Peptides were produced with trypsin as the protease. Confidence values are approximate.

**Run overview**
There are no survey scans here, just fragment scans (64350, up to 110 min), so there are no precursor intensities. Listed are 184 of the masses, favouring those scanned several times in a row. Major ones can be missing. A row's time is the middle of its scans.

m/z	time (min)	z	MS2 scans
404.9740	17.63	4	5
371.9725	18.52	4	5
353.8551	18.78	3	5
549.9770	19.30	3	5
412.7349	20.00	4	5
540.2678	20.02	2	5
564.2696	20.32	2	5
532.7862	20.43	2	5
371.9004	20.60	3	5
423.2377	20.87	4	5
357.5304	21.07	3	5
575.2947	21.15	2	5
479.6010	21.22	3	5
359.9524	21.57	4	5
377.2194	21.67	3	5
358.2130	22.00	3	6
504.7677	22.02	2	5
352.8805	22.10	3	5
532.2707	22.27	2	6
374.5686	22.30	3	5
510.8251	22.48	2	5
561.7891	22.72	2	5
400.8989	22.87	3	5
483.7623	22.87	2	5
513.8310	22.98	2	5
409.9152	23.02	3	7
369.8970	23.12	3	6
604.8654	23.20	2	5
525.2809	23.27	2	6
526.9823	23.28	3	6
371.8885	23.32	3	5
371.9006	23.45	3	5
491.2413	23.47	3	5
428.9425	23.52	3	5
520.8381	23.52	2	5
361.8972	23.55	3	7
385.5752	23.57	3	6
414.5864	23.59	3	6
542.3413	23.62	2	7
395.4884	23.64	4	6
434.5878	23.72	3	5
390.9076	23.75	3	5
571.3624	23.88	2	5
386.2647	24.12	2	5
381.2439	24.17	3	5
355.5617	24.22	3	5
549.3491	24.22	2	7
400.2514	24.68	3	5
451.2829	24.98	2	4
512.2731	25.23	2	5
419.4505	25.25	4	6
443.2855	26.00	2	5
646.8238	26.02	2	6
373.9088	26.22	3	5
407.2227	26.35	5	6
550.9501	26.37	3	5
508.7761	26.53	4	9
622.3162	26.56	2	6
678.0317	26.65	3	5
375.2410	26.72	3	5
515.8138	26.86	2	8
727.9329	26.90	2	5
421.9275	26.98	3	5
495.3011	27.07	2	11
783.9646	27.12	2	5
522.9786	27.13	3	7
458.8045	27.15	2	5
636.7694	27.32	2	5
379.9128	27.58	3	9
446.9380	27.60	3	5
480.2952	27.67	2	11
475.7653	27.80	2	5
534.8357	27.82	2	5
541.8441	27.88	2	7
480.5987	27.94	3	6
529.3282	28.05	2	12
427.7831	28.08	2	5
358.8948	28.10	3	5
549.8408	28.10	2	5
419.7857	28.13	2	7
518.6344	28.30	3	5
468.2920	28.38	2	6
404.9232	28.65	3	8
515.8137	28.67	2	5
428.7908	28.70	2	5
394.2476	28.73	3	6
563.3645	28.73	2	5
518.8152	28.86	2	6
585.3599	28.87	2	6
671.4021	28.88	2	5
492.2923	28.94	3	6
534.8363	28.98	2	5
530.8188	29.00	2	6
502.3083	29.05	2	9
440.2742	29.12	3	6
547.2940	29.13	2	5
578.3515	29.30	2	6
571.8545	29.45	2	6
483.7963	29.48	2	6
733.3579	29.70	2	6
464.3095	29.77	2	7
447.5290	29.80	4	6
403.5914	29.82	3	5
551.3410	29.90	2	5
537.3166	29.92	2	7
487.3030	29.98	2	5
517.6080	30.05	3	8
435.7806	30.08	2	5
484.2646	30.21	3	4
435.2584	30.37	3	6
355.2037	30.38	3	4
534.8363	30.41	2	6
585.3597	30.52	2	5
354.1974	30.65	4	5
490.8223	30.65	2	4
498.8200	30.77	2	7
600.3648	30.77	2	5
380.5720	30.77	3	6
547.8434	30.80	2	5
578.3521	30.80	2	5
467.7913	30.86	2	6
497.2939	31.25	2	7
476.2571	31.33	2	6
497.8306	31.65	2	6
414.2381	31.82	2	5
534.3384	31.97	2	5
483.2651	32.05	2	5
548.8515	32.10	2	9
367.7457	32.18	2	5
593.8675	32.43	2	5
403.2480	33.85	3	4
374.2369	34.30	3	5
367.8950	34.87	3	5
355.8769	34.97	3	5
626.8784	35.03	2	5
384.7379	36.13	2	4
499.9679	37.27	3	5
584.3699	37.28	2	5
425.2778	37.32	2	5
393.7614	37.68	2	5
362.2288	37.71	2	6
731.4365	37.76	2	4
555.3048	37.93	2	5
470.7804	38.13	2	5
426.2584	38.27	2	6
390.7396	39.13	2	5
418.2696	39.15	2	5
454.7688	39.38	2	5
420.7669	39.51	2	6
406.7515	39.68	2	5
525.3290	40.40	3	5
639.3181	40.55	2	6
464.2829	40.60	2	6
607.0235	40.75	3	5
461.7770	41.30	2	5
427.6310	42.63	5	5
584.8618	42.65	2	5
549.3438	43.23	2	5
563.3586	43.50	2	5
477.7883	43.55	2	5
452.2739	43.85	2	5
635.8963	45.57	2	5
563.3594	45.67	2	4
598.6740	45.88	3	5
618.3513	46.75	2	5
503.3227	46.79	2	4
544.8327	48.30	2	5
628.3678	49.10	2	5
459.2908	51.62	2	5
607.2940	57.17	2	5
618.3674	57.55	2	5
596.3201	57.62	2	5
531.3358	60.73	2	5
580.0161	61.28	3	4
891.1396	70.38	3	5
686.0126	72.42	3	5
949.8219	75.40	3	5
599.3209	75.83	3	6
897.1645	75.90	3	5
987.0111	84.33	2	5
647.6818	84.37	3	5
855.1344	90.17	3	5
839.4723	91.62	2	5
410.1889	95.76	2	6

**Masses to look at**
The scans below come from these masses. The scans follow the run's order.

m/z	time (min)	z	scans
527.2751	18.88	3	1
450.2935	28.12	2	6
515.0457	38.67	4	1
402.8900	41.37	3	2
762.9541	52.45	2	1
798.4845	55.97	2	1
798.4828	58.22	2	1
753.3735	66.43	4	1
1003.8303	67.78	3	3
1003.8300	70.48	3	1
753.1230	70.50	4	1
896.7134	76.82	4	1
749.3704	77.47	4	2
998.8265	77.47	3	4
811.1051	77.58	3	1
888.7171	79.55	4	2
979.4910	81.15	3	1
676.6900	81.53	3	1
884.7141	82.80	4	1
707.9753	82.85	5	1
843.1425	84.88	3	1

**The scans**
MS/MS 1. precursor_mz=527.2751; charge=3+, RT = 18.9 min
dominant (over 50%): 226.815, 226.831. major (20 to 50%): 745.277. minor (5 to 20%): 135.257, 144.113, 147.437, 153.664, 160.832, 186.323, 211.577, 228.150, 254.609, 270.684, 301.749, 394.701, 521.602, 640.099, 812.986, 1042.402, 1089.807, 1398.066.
Fragment ions: no assignments
Top hit: unknown

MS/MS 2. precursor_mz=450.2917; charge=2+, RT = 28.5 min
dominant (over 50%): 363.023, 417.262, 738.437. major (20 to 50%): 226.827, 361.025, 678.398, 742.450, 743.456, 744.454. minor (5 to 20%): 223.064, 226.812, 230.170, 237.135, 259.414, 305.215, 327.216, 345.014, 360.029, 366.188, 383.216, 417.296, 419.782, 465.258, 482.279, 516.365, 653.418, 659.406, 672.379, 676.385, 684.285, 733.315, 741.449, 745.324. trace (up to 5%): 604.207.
Fragment ions: no assignments
Top hit: unidentified

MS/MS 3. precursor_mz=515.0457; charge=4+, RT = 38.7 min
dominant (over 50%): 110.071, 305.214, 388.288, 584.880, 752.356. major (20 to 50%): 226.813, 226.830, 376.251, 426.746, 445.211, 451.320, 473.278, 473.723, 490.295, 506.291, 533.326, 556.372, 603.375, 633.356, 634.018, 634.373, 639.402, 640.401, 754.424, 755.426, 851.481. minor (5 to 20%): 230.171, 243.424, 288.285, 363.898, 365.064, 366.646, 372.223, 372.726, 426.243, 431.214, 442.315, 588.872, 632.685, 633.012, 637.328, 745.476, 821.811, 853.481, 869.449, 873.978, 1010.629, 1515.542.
Fragment ions: imm. H = 110.071; cleaved tag = 305.214; y2++ = 442.315; b5++ = 445.211; y1 = 451.320; b6++ = 473.723; b2 = 506.291; y4++ = 556.372; y5++ = 584.880; b3 = 637.328; b4 = 752.356
Top hit: (tmtpro)-NSMDHGVEK(tmtpro)K(tmtpro)
Conf.: confident, 99%

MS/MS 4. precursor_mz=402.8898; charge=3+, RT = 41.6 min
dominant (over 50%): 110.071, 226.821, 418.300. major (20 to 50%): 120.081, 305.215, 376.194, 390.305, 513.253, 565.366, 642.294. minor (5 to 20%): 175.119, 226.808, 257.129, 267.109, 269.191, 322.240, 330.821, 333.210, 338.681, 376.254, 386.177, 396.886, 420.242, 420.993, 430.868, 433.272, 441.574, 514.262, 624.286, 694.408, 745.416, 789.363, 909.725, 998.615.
Fragment ions: imm. H = 110.071; imm. F = 120.081; y1 = 175.119; y4++ = 257.129; internal EH = 267.109; cleaved tag = 305.215; y3 = 376.194; y6-H2O++ = 386.177; a1 = 390.305; parent-H2O+++ = 396.886; b1 = 418.300; y4 = 513.253; b2 = 565.366; y5-H2O = 624.286; y5 = 642.294; b3 = 694.408; y6 = 789.363
Top hit: (tmtpro)-IFEHSNR
Conf.: confident, 99%

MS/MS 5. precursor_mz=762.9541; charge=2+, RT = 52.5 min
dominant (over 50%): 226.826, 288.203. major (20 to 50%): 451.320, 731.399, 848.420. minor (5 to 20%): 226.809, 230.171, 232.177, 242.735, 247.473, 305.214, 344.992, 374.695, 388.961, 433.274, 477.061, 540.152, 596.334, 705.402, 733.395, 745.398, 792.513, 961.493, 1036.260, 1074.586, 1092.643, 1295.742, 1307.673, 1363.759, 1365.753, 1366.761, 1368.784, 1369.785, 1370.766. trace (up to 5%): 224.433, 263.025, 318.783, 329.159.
Fragment ions: cleaved tag = 305.214; b1 = 433.274; y1 = 451.320; b2 = 596.334; a3 = 705.402; b3 = 733.395; y4 = 792.513; b4 = 848.420; b5 = 961.493; b6 = 1074.586; y6 = 1092.643
Top hit: (tmtpro)-QYHDLIK(tmtpro)
Conf.: confident, 99%

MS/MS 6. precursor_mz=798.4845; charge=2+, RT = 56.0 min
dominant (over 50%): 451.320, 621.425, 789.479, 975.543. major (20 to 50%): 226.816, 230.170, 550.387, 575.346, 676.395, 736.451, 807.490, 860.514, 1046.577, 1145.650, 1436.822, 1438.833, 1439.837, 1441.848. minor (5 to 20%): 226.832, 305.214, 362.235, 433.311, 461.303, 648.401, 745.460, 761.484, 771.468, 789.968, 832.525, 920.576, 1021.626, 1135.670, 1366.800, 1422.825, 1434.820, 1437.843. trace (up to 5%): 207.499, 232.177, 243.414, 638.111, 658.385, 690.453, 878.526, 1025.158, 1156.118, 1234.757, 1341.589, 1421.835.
Fragment ions: cleaved tag = 305.214; b1 = 362.235; a2 = 433.311; y1 = 451.320; b2 = 461.303; y2 = 550.387; b3 = 575.346; y3 = 621.425; a4 = 648.401; b4-H2O = 658.385; b4 = 676.395; y4 = 736.451; a5 = 761.484; b5-H2O = 771.468; b5 = 789.479; parent-NH3++ = 789.968; y5 = 807.490; a6 = 832.525; b6 = 860.514; y6 = 920.576; b7 = 975.543; y7 = 1021.626; b8 = 1046.577; y8 = 1135.670; b9 = 1145.650
Top hit: (tmtpro)-GVNTLAN(deam)AVK(tmtpro)
Conf.: confident, 99%

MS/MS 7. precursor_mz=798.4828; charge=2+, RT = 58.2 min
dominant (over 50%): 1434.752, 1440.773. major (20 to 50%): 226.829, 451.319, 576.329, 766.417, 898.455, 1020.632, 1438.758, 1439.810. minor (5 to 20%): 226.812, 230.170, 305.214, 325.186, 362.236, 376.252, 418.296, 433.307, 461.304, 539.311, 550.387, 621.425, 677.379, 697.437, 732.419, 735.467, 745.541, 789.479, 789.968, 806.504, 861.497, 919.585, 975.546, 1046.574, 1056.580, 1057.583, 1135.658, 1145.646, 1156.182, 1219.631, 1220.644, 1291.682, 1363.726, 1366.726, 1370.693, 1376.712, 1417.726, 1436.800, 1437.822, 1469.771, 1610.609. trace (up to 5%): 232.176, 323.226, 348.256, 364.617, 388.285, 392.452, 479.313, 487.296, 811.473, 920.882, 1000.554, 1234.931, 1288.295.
The same precursor as scan 6, but 2 min later. A modification may sit on another residue here, which would move the fragments between the two sites. Recurring here: scan 6's b2, b7, b8, b9, y1, y2, y3 and y8.
Fragment ions: cleaved tag = 305.214; b1 = 362.236; a2 = 433.307; y1 = 451.319; b2 = 461.304; y2 = 550.387; b3 = 576.329; y3 = 621.425; b4 = 677.379; y4 = 735.467; parent-H2O++ = 789.479; parent-NH3++ = 789.968; y5 = 806.504; b6 = 861.497; y6 = 919.585; b7 = 975.546; y7 = 1020.632; b8 = 1046.574; y8 = 1135.658; b9 = 1145.646
Top hit: (tmtpro)-GVN(deam)TLANAVK(tmtpro)
Conf.: confident, 99%

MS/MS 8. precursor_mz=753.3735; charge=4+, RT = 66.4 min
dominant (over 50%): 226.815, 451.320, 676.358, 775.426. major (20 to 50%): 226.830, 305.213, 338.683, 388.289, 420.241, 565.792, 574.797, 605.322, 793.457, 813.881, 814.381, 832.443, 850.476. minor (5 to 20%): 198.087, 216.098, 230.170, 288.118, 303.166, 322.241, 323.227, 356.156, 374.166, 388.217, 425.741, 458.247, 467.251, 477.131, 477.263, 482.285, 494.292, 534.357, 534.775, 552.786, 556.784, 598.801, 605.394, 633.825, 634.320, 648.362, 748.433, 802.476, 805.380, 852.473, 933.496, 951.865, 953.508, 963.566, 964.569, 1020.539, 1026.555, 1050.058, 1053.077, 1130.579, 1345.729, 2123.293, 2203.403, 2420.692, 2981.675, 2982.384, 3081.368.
Fragment ions: internal SEA = 288.118; cleaved tag = 305.213; internal GTNT = 374.166; b1 = 420.241; y1 = 451.320; b2 = 477.263; b3 = 605.322; a4 = 648.362; b4 = 676.358; b5 = 775.426; y5-CH4SO = 793.457; b6 = 832.443; y6-CH4SO = 850.476; b7 = 933.496; y7-CH4SO = 963.566; b9-H2O = 1130.579
Top hit: (tmtpro)-N(deam)GQAVGTNTIGSSEAC(cam)MLGGM(ox)AMK(tmtpro)
Conf.: possible, 40%
Not ruled out: (tmtpro)-N(deam)GQAVGTNTIGSSEAC(cam)MLGGMAM(ox)K(tmtpro) (unlikely, 30%); (tmtpro)-N(deam)GQAVGTNTIGSSEAC(cam)M(ox)LGGMAMK(tmtpro) (unlikely, 20%)
Positional isomers that this scan does not fully resolve.

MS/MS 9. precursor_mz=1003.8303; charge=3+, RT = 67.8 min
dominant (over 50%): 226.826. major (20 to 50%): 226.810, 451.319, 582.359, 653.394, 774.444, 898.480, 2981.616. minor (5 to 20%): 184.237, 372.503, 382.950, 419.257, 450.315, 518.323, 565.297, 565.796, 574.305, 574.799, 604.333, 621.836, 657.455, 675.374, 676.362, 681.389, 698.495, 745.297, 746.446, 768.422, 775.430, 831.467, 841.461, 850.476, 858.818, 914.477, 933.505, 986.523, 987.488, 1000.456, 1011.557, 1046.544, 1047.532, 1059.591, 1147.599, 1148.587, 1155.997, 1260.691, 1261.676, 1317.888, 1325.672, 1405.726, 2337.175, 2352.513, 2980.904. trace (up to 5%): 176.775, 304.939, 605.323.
Fragment ions: b1 = 419.257; y1 = 451.319; y2 = 582.359; b3 = 604.333; y3 = 653.394; b4 = 675.374; a5 = 746.446; b5 = 774.444; b6 = 831.467; y5 = 841.461; y6 = 898.480; y7 = 1011.557; b8 = 1046.544; b9 = 1147.599; b10 = 1260.691; y10-CH4SO = 1325.672
Top hit: (tmtpro)-NGQAVGTNTIGSSEAC(cam)M(ox)LGGMAMK(tmtpro)
Conf.: confident, 99%

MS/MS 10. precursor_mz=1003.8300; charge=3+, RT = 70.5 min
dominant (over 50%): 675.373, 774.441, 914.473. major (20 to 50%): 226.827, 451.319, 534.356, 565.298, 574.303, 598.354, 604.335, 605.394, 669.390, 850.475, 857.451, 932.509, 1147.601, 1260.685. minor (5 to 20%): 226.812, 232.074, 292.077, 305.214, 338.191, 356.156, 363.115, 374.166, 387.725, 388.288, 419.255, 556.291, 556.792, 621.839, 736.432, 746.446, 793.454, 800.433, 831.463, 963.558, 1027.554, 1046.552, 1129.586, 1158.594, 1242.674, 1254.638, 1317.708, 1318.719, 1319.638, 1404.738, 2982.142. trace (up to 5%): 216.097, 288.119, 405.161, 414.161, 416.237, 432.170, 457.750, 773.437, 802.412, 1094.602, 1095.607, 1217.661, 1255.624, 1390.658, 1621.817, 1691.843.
The same precursor as scan 9, but 3 min later. A modification may sit on another residue here, which would move the fragments between the two sites. The peaks in common include scan 9's b3, b4, b5, b6, b8, b9, b10 and y1.
Fragment ions: internal TN = 216.097; internal AC(cam) = 232.074; internal SEA = 288.119; internal C(cam)M = 292.077; cleaved tag = 305.214; internal AC(cam)M = 363.115; internal GTNT = 374.166; internal C(cam)ML = 405.161; b1 = 419.255; y1 = 451.319; y2-CH4SO = 534.356; y2 = 598.354; b3 = 604.335; y3-CH4SO = 605.394; y3 = 669.390; b4 = 675.373; y4-CH4SO = 736.432; a5 = 746.446; b5 = 774.441; y5-CH4SO = 793.454; y4 = 800.433; b6 = 831.463; y6-CH4SO = 850.475; y5 = 857.451; y6 = 914.473; b7 = 932.509; y7-CH4SO = 963.558; y7 = 1027.554; b8 = 1046.552; y8-CH4SO = 1094.602; y8-CH4SO 13C = 1095.607; b9-H2O = 1129.586; b9 = 1147.601; y8 = 1158.594; b10-H2O = 1242.674; b10 = 1260.685; b11 = 1317.708; b11 13C = 1318.719; b12 = 1404.738; b15 = 1691.843
Top hit: (tmtpro)-NGQAVGTNTIGSSEAC(cam)MLGGMAM(ox)K(tmtpro)
Conf.: confident, 99%

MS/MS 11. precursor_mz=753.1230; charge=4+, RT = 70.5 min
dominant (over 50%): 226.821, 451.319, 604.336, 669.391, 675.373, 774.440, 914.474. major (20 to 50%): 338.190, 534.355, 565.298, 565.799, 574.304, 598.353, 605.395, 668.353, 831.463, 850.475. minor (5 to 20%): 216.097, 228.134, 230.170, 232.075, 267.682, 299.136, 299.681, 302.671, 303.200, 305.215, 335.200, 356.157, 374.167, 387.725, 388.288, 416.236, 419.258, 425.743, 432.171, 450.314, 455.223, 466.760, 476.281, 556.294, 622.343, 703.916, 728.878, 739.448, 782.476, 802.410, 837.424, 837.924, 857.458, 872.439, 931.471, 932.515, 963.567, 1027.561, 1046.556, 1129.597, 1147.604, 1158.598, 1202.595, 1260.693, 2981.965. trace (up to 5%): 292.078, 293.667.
The same neutral mass as scan 10, in a different charge state and at about the same time. Recurring here: that scan's b10, y1, y2, y3, y5, y6, y7 and y8.
Fragment ions: internal TN = 216.097; internal AVG = 228.134; internal AC(cam) = 232.075; y2-CH4SO++ = 267.682; internal C(cam)M = 292.078; y2++ = 299.681; y3-CH4SO++ = 303.200; cleaved tag = 305.215; y3++ = 335.200; internal GTNT = 374.167; b1 = 419.258; y1 = 451.319; b2 = 476.281; y2-CH4SO = 534.355; y2 = 598.353; b3 = 604.336; y3-CH4SO = 605.395; y3 = 669.391; b4 = 675.373; b5 = 774.440; b6 = 831.463; y6-CH4SO = 850.475; y5 = 857.458; y6 = 914.474; b7 = 932.515; y7-CH4SO = 963.567; y7 = 1027.561; b8 = 1046.556; b9-H2O = 1129.597; b9 = 1147.604; y8 = 1158.598; b10 = 1260.693
Top hit: (tmtpro)-NGQAVGTNTIGSSEAC(cam)MLGGMAM(ox)K(tmtpro)
Conf.: confident, 99%

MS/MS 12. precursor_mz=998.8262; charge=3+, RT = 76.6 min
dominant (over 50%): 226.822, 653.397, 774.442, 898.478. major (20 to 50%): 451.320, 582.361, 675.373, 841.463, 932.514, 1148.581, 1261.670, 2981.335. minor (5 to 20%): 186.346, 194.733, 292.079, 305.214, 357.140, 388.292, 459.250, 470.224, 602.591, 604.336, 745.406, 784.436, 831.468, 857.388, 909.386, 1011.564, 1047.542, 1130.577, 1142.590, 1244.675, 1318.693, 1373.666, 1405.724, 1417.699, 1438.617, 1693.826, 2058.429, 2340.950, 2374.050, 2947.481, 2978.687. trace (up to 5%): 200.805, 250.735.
Against scan 11, this peptide measures about 15.01 Da lighter. The peaks in common include scan 11's b3, b4, b5, b6, b7 and y1.
Fragment ions: internal C(cam)M = 292.079; cleaved tag = 305.214; y1 = 451.320; b2-NH3 = 459.250; y2 = 582.361; b3 = 604.336; y3 = 653.397; b4 = 675.373; b5 = 774.442; y4 = 784.436; b6 = 831.468; y5 = 841.463; y6 = 898.478; b7 = 932.514; y7 = 1011.564; b8 = 1047.542; b9-H2O = 1130.577; b9 = 1148.581; b10 = 1261.670; b11 = 1318.693; y10 = 1373.666; b12 = 1405.724
Top hit: (tmtpro)-NGQAVGTN(deam)TIGSSEAC(cam)MLGGMAMK(tmtpro)
Conf.: confident, 99%

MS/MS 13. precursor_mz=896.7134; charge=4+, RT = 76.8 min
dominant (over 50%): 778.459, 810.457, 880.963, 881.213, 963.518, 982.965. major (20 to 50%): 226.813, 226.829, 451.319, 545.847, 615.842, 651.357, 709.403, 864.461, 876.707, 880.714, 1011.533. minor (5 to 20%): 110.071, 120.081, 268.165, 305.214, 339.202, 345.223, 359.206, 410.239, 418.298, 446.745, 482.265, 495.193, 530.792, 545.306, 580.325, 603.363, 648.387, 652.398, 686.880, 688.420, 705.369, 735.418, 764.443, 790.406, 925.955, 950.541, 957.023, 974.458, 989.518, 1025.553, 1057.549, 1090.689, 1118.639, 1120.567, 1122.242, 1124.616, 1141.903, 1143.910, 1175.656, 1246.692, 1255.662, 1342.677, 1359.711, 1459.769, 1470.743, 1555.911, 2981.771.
Fragment ions: imm. H = 110.071; imm. F = 120.081; cleaved tag = 305.214; y3 = 345.223; b1 = 418.298; internal HNQD = 495.193; y5 = 545.306; y7++ = 545.847; y8++ = 603.363; b3 = 648.387; y10++ = 688.420; y16+++ = 705.369; b4 = 735.418; y12-CH4SO++ = 778.459; y12++ = 810.457; b5 = 864.461; parent-CH4SO++++ = 880.714; parent-CH4SO++++ 13C = 880.963; parent-CH4SO++++ 13C2 = 881.213; b13-NH3++ = 974.458; b13++ = 982.965; b6 = 1011.533; y16-CH4SO++ = 1025.553; y16++ = 1057.549; y7 = 1090.689; b7 = 1124.616; b8 = 1342.677; b9 = 1470.743; y12-CH4SO = 1555.911
Top hit: (tmtpro)-ITESEFLW(diox)QHNQDPM(ox)AVDK(tmtpro)LAEGIR
Conf.: probable, 85%

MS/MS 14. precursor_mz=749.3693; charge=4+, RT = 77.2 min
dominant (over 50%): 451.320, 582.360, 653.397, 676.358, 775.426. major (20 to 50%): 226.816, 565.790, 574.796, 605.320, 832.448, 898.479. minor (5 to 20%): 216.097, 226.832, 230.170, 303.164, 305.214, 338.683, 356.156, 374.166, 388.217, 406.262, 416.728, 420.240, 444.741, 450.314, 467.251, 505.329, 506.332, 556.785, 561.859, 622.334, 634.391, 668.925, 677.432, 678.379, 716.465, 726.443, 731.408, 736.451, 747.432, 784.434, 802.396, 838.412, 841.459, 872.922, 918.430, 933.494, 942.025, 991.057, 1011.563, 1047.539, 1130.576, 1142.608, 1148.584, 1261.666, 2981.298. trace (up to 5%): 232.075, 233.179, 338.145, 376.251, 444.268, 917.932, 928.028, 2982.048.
Same neutral mass as scan 12, in a different charge state. A modification may sit on another residue here, which would move the fragments between the two sites. Shared peaks include scan 12's b10, y1, y2, y3, y4, y5, y6 and y7.
Fragment ions: internal TN = 216.097; internal AC(cam) = 232.075; cleaved tag = 305.214; internal GTNT = 374.166; b1 = 420.240; y1 = 451.320; y2 = 582.360; b3 = 605.320; y3 = 653.397; b4 = 676.358; a5 = 747.432; b5 = 775.426; y4 = 784.434; b6 = 832.448; y5 = 841.459; y6 = 898.479; b7 = 933.494; y7 = 1011.563; b8 = 1047.539; b9-H2O = 1130.576; y8 = 1142.608; b9 = 1148.584; b10 = 1261.666
Top hit: (tmtpro)-N(deam)GQAVGTNTIGSSEAC(cam)MLGGMAMK(tmtpro)
Conf.: probable, 95%

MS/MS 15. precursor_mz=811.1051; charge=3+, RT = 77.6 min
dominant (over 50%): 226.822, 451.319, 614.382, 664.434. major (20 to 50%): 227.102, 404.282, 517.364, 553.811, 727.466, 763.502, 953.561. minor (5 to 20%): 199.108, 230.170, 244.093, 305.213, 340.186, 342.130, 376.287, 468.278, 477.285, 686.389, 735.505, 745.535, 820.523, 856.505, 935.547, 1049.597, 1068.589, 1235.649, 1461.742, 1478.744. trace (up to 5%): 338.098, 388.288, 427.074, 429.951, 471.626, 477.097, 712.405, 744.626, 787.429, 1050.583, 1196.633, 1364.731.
Fragment ions: internal PE-CO = 199.108; internal PE = 227.102; internal QD = 244.093; cleaved tag = 305.213; internal PEI = 340.186; internal DPE = 342.130; a1 = 376.287; b1 = 404.282; y1 = 451.319; y5-H2O++ = 468.278; y5++ = 477.285; b2 = 517.364; y2 = 614.382; b3 = 664.434; y3 = 727.466; a4 = 735.505; b4 = 763.502; b5 = 820.523; y4 = 856.505; b6 = 935.547; y5 = 953.561; b7 = 1049.597; y6-H2O = 1050.583; y6 = 1068.589; y7 = 1196.633; b9 = 1235.649; b11 = 1478.744
Top hit: (tmtpro)-VIFVGDNGEQDPEIYK(tmtpro)
Conf.: confident, 99%

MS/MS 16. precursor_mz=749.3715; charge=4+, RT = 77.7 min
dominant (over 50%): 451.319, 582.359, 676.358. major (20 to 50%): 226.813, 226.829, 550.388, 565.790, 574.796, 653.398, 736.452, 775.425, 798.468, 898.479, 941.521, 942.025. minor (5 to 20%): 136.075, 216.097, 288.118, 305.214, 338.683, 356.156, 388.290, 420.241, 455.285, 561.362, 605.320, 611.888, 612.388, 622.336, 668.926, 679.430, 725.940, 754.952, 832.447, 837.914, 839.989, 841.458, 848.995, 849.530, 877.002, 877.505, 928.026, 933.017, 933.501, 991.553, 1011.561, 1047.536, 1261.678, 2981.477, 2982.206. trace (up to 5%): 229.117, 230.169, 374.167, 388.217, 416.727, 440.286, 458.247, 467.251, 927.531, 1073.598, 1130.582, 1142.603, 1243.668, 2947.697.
The same neutral mass as scan 12, at another charge. A modification may sit on another residue here, which would move the fragments between the two sites. The peaks in common include scan 12's b8, b10, y1, y2, y3, y5, y6 and y7.
Fragment ions: internal TN = 216.097; internal SEA = 288.118; cleaved tag = 305.214; internal GTNT = 374.167; b1 = 420.241; y1 = 451.319; y2 = 582.359; b3 = 605.320; y3 = 653.398; b4 = 676.358; b5 = 775.425; b6 = 832.447; y5 = 841.458; y6 = 898.479; b7 = 933.501; y7 = 1011.561; b8 = 1047.536; b9-H2O = 1130.582; y8 = 1142.603; b10-H2O = 1243.668; b10 = 1261.678
Top hit: (tmtpro)-N(deam)GQAVGTNTIGSSEAC(cam)MLGGMAMK(tmtpro)
Conf.: confident, 99%

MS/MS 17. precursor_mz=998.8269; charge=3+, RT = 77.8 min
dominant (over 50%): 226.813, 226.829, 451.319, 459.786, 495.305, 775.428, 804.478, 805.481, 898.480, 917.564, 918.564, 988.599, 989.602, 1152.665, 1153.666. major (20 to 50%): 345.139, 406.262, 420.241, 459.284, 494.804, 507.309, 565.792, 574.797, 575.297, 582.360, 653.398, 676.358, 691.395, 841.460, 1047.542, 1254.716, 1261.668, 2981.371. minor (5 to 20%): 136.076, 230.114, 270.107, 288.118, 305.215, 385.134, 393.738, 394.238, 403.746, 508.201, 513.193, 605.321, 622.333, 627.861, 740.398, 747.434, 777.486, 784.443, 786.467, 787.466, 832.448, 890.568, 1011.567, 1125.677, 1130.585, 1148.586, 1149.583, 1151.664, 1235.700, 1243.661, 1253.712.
The same neutral mass as scan 16, in a different charge state and at about the same time. The peaks in common include scan 16's b8, b10, y1, y2, y3, y5, y6 and y7.
Fragment ions: internal SEA-H2O = 270.107; internal SEA = 288.118; cleaved tag = 305.215; b1 = 420.241; y1 = 451.319; y2 = 582.360; b3 = 605.321; y3 = 653.398; b4 = 676.358; a5 = 747.434; b5 = 775.428; y4 = 784.443; b6 = 832.448; y5 = 841.460; y6 = 898.480; y7 = 1011.567; b8 = 1047.542; b9-H2O = 1130.585; b9 = 1148.586; b9 13C = 1149.583; b10-H2O = 1243.661; b10 = 1261.668
Top hit: (tmtpro)-N(deam)GQAVGTNTIGSSEAC(cam)MLGGMAMK(tmtpro)
Conf.: confident, 99%

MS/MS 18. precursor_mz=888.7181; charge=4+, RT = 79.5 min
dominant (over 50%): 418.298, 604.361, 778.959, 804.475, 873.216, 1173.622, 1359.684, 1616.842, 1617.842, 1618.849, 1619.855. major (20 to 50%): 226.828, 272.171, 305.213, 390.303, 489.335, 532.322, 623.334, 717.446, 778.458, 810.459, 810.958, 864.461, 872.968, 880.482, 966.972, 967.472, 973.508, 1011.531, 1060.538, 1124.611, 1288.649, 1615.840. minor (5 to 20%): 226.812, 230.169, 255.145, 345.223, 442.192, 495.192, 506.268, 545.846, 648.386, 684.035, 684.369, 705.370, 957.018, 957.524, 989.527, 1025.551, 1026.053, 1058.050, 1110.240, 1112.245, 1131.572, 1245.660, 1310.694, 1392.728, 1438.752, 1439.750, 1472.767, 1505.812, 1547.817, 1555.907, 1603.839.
Compared with scan 13, this peptide measures about 31.98 Da lighter. Shared peaks include that scan's b3, b5, b6, b7, y3, y7++, y12++ and y16+++. Shifted by that mass, divided by the ion's charge: that scan's b8 to 1310.694, b9 to 1438.752, b13++ to 966.972.
Fragment ions: cleaved tag = 305.213; y3 = 345.223; a1 = 390.303; b1 = 418.298; y7++ = 545.846; b3 = 648.386; y16+++ = 705.370; y12-CH4SO++ = 778.458; y12-CH4SO++ 13C = 778.959; y12++ = 810.459; y12++ 13C = 810.958; b5 = 864.461; b13++ = 966.972; b13++ 13C = 967.472; b6 = 1011.531; b7 = 1124.611; b8 = 1310.694; b9 = 1438.752; b9 13C = 1439.750; y12-CH4SO = 1555.907
Top hit: (tmtpro)-ITESEFLWQHNQDPM(ox)AVDK(tmtpro)LAEGIR
Conf.: probable, 90%
Further peaks fit a co-eluting peptide: (tmtpro)-IADLSPTNEFIPR, charge 2, m/z 888.99; its peaks: y2 = 272.171; b2 = 489.335; y4 = 532.322; b3 = 604.361; b4 = 717.446; b5 = 804.475; y8 = 973.508; y9 = 1060.538; y10 = 1173.622; b9 = 1245.660; y11 = 1288.649; y12 = 1359.684; b10 = 1392.728; b11 = 1505.812

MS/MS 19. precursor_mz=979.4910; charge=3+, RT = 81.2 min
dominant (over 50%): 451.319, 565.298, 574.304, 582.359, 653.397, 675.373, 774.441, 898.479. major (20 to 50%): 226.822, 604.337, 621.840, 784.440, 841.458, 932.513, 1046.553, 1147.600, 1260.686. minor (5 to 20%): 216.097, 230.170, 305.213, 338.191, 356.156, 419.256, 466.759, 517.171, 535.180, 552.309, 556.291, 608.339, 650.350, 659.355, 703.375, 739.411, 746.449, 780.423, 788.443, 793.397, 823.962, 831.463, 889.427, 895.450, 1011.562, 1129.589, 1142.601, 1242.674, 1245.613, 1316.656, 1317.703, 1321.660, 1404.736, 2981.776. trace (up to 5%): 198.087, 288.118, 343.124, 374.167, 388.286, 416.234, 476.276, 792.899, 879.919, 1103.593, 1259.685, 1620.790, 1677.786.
Relative to scan 14, the neutral mass is about 58.00 Da lighter. Recurring here: scan 14's y1, y2, y3, y4, y5, y6, y7 and y8. Shifted by that mass: scan 14's b6 to 774.441 (b5 here).
Fragment ions: internal TN-H2O = 198.087; internal TN = 216.097; internal SEA = 288.118; cleaved tag = 305.213; internal GTNT = 374.167; b1 = 419.256; y1 = 451.319; b2 = 476.276; y2 = 582.359; b3 = 604.337; y3 = 653.397; b4 = 675.373; a5 = 746.449; b5 = 774.441; y4 = 784.440; b6 = 831.463; y5 = 841.458; y6 = 898.479; b7 = 932.513; y7 = 1011.562; b8 = 1046.553; b9-H2O = 1129.589; y8 = 1142.601; b9 = 1147.600; b10-H2O = 1242.674; y9 = 1245.613; b10 = 1260.686; y10 = 1316.656; b11 = 1317.703; b12 = 1404.736
Top hit: (tmtpro)-NGQAVGTNTIGSSEACMLGGMAMK(tmtpro)
Conf.: confident, 99%

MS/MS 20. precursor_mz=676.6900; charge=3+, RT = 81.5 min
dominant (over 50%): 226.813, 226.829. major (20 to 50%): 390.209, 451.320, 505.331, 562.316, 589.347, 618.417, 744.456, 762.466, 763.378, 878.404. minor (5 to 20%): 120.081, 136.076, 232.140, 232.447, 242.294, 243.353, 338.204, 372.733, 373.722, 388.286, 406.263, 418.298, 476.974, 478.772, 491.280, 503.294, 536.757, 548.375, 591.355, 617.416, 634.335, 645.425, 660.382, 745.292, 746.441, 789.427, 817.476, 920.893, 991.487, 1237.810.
Fragment ions: imm. F = 120.081; y2 = 232.140; b2 = 491.280; b3 = 562.316; y5 = 589.347; y6 = 660.382; b5 = 746.441; y7 = 789.427; b6 = 817.476
Top hit: (tmtpro)-GEAIAAFM(ox)QEAPFIGR
Conf.: confident, 99%
Further peaks fit a co-eluting peptide: (tmtpro)-TVLGSM(ox)ELDEMLSQR, charge 3, m/z 677.01; its peaks: y3 = 390.209; y4 = 503.294; b2 = 505.331; b3 = 618.417; y5 = 634.335; b5 = 762.466; y6 = 763.378; y7 = 878.404; y8 = 991.487

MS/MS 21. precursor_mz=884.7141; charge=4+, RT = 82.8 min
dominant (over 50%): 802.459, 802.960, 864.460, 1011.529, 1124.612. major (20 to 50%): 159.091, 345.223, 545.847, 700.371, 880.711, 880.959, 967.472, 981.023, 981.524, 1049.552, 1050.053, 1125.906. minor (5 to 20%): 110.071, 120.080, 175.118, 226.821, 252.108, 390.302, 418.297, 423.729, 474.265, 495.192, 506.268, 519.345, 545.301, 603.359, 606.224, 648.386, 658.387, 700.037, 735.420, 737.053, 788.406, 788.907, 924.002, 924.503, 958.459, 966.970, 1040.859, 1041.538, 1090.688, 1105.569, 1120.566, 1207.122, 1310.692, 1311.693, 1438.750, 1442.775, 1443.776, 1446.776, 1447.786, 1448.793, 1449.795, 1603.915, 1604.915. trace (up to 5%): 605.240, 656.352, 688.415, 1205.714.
Compared with scan 18, this peptide measures about 16.02 Da lighter. Shared peaks include that scan's b5, b6, b7, b8, b9, b13++, y3 and y7++. Shifted by that mass, divided by the ion's charge: that scan's y12++ to 802.459, y16+++ to 700.037.
Fragment ions: imm. H = 110.071; imm. F = 120.080; imm. W = 159.091; y1 = 175.118; internal HN = 252.108; y3 = 345.223; a1 = 390.302; b1 = 418.297; y4 = 474.265; internal HNQD = 495.192; b2 = 519.345; y5 = 545.301; y7++ = 545.847; y8++ = 603.359; b3 = 648.386; y6 = 658.387; y10++ = 688.415; y16+++ = 700.037; y16+++ 13C = 700.371; b4 = 735.420; b10++ = 788.406; b10++ 13C = 788.907; y12++ = 802.459; y12++ 13C = 802.960; b5 = 864.460; y14++ = 924.002; y14++ 13C = 924.503; b13-NH3++ = 958.459; b13++ = 966.970; b13++ 13C = 967.472; y15++ = 981.023; y15++ 13C = 981.524; b6 = 1011.529; y16++ = 1049.552; y16++ 13C = 1050.053; y7 = 1090.688; b7 = 1124.612; y8 = 1205.714; b8 = 1310.692; b8 13C = 1311.693; b9 = 1438.750; y12 = 1603.915; y12 13C = 1604.915
Top hit: (tmtpro)-ITESEFLWQHNQDPMAVDK(tmtpro)LAEGIR
Conf.: confident, 99%

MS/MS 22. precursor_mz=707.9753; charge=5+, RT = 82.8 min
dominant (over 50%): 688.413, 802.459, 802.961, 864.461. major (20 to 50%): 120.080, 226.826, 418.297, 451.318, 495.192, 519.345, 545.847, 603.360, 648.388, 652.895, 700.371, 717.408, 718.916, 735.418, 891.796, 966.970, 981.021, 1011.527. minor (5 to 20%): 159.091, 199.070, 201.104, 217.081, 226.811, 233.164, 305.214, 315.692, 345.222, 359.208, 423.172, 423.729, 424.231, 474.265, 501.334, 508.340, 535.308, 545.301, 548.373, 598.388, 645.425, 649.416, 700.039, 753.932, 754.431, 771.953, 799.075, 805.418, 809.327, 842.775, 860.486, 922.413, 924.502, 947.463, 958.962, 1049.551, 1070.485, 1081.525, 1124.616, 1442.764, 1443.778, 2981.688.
The same neutral mass as scan 21, in a different charge state and at about the same time. Recurring here: scan 21's y5, y7++, y8++, y10++, y12++, y15++, y16++ and y16+++.
Fragment ions: imm. F = 120.080; imm. W = 159.091; internal ES-H2O = 199.070; internal ES = 217.081; cleaved tag = 305.214; y3 = 345.222; b1 = 418.297; y4 = 474.265; internal HNQD = 495.192; b2-H2O = 501.334; b2 = 519.345; y12+++ = 535.308; y5 = 545.301; y7++ = 545.847; y8++ = 603.360; b3 = 648.388; y9++ = 652.895; y10++ = 688.413; y16+++ = 700.039; y16+++ 13C = 700.371; b4-H2O = 717.408; b4 = 735.418; y11++ = 753.932; y11++ 13C = 754.431; y12++ = 802.459; y12++ 13C = 802.961; b5 = 864.461; b13++ = 966.970; y15++ = 981.021; b6 = 1011.527; y16++ = 1049.551; b7 = 1124.616
Top hit: (tmtpro)-ITESEFLWQHNQDPMAVDK(tmtpro)LAEGIR
Conf.: confident, 99%

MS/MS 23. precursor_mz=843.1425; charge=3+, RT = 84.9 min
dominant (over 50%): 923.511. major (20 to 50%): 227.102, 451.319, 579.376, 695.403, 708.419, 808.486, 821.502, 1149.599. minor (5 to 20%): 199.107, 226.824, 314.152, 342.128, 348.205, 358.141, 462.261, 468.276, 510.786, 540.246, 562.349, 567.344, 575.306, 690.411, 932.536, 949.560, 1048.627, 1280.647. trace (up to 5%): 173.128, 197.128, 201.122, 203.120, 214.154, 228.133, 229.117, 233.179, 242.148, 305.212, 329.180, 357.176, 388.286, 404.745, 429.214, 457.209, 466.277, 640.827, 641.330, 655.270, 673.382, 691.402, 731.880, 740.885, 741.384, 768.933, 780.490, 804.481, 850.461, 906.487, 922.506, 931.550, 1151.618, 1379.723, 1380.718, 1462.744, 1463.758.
Fragment ions: no assignments
Top hit: not identified

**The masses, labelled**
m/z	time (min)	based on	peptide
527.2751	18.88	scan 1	not assigned
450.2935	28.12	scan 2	not assigned
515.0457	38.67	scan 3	(tmtpro)-NSMDHGVEK(tmtpro)K(tmtpro)
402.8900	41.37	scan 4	(tmtpro)-IFEHSNR
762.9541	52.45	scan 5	(tmtpro)-QYHDLIK(tmtpro)
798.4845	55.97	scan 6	(tmtpro)-GVNTLAN(deam)AVK(tmtpro)
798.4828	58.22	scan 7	(tmtpro)-GVN(deam)TLANAVK(tmtpro)
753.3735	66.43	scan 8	(tmtpro)-N(deam)GQAVGTNTIGSSEAC(cam)MLGGM(ox)AMK(tmtpro) (site uncertain)
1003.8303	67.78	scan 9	(tmtpro)-NGQAVGTNTIGSSEAC(cam)M(ox)LGGMAMK(tmtpro)
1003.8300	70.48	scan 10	(tmtpro)-NGQAVGTNTIGSSEAC(cam)MLGGMAM(ox)K(tmtpro)
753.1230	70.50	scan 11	(tmtpro)-NGQAVGTNTIGSSEAC(cam)MLGGMAM(ox)K(tmtpro)
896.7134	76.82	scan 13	(tmtpro)-ITESEFLW(diox)QHNQDPM(ox)AVDK(tmtpro)LAEGIR
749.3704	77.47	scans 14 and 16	(tmtpro)-N(deam)GQAVGTNTIGSSEAC(cam)MLGGMAMK(tmtpro)
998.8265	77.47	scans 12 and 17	(tmtpro)-NGQAVGTN(deam)TIGSSEAC(cam)MLGGMAMK(tmtpro)
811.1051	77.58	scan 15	(tmtpro)-VIFVGDNGEQDPEIYK(tmtpro)
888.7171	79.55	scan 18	(tmtpro)-ITESEFLWQHNQDPM(ox)AVDK(tmtpro)LAEGIR
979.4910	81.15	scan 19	(tmtpro)-NGQAVGTNTIGSSEACMLGGMAMK(tmtpro)
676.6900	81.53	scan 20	(tmtpro)-GEAIAAFM(ox)QEAPFIGR
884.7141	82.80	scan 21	(tmtpro)-ITESEFLWQHNQDPMAVDK(tmtpro)LAEGIR
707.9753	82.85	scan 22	(tmtpro)-ITESEFLWQHNQDPMAVDK(tmtpro)LAEGIR
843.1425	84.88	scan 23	not assigned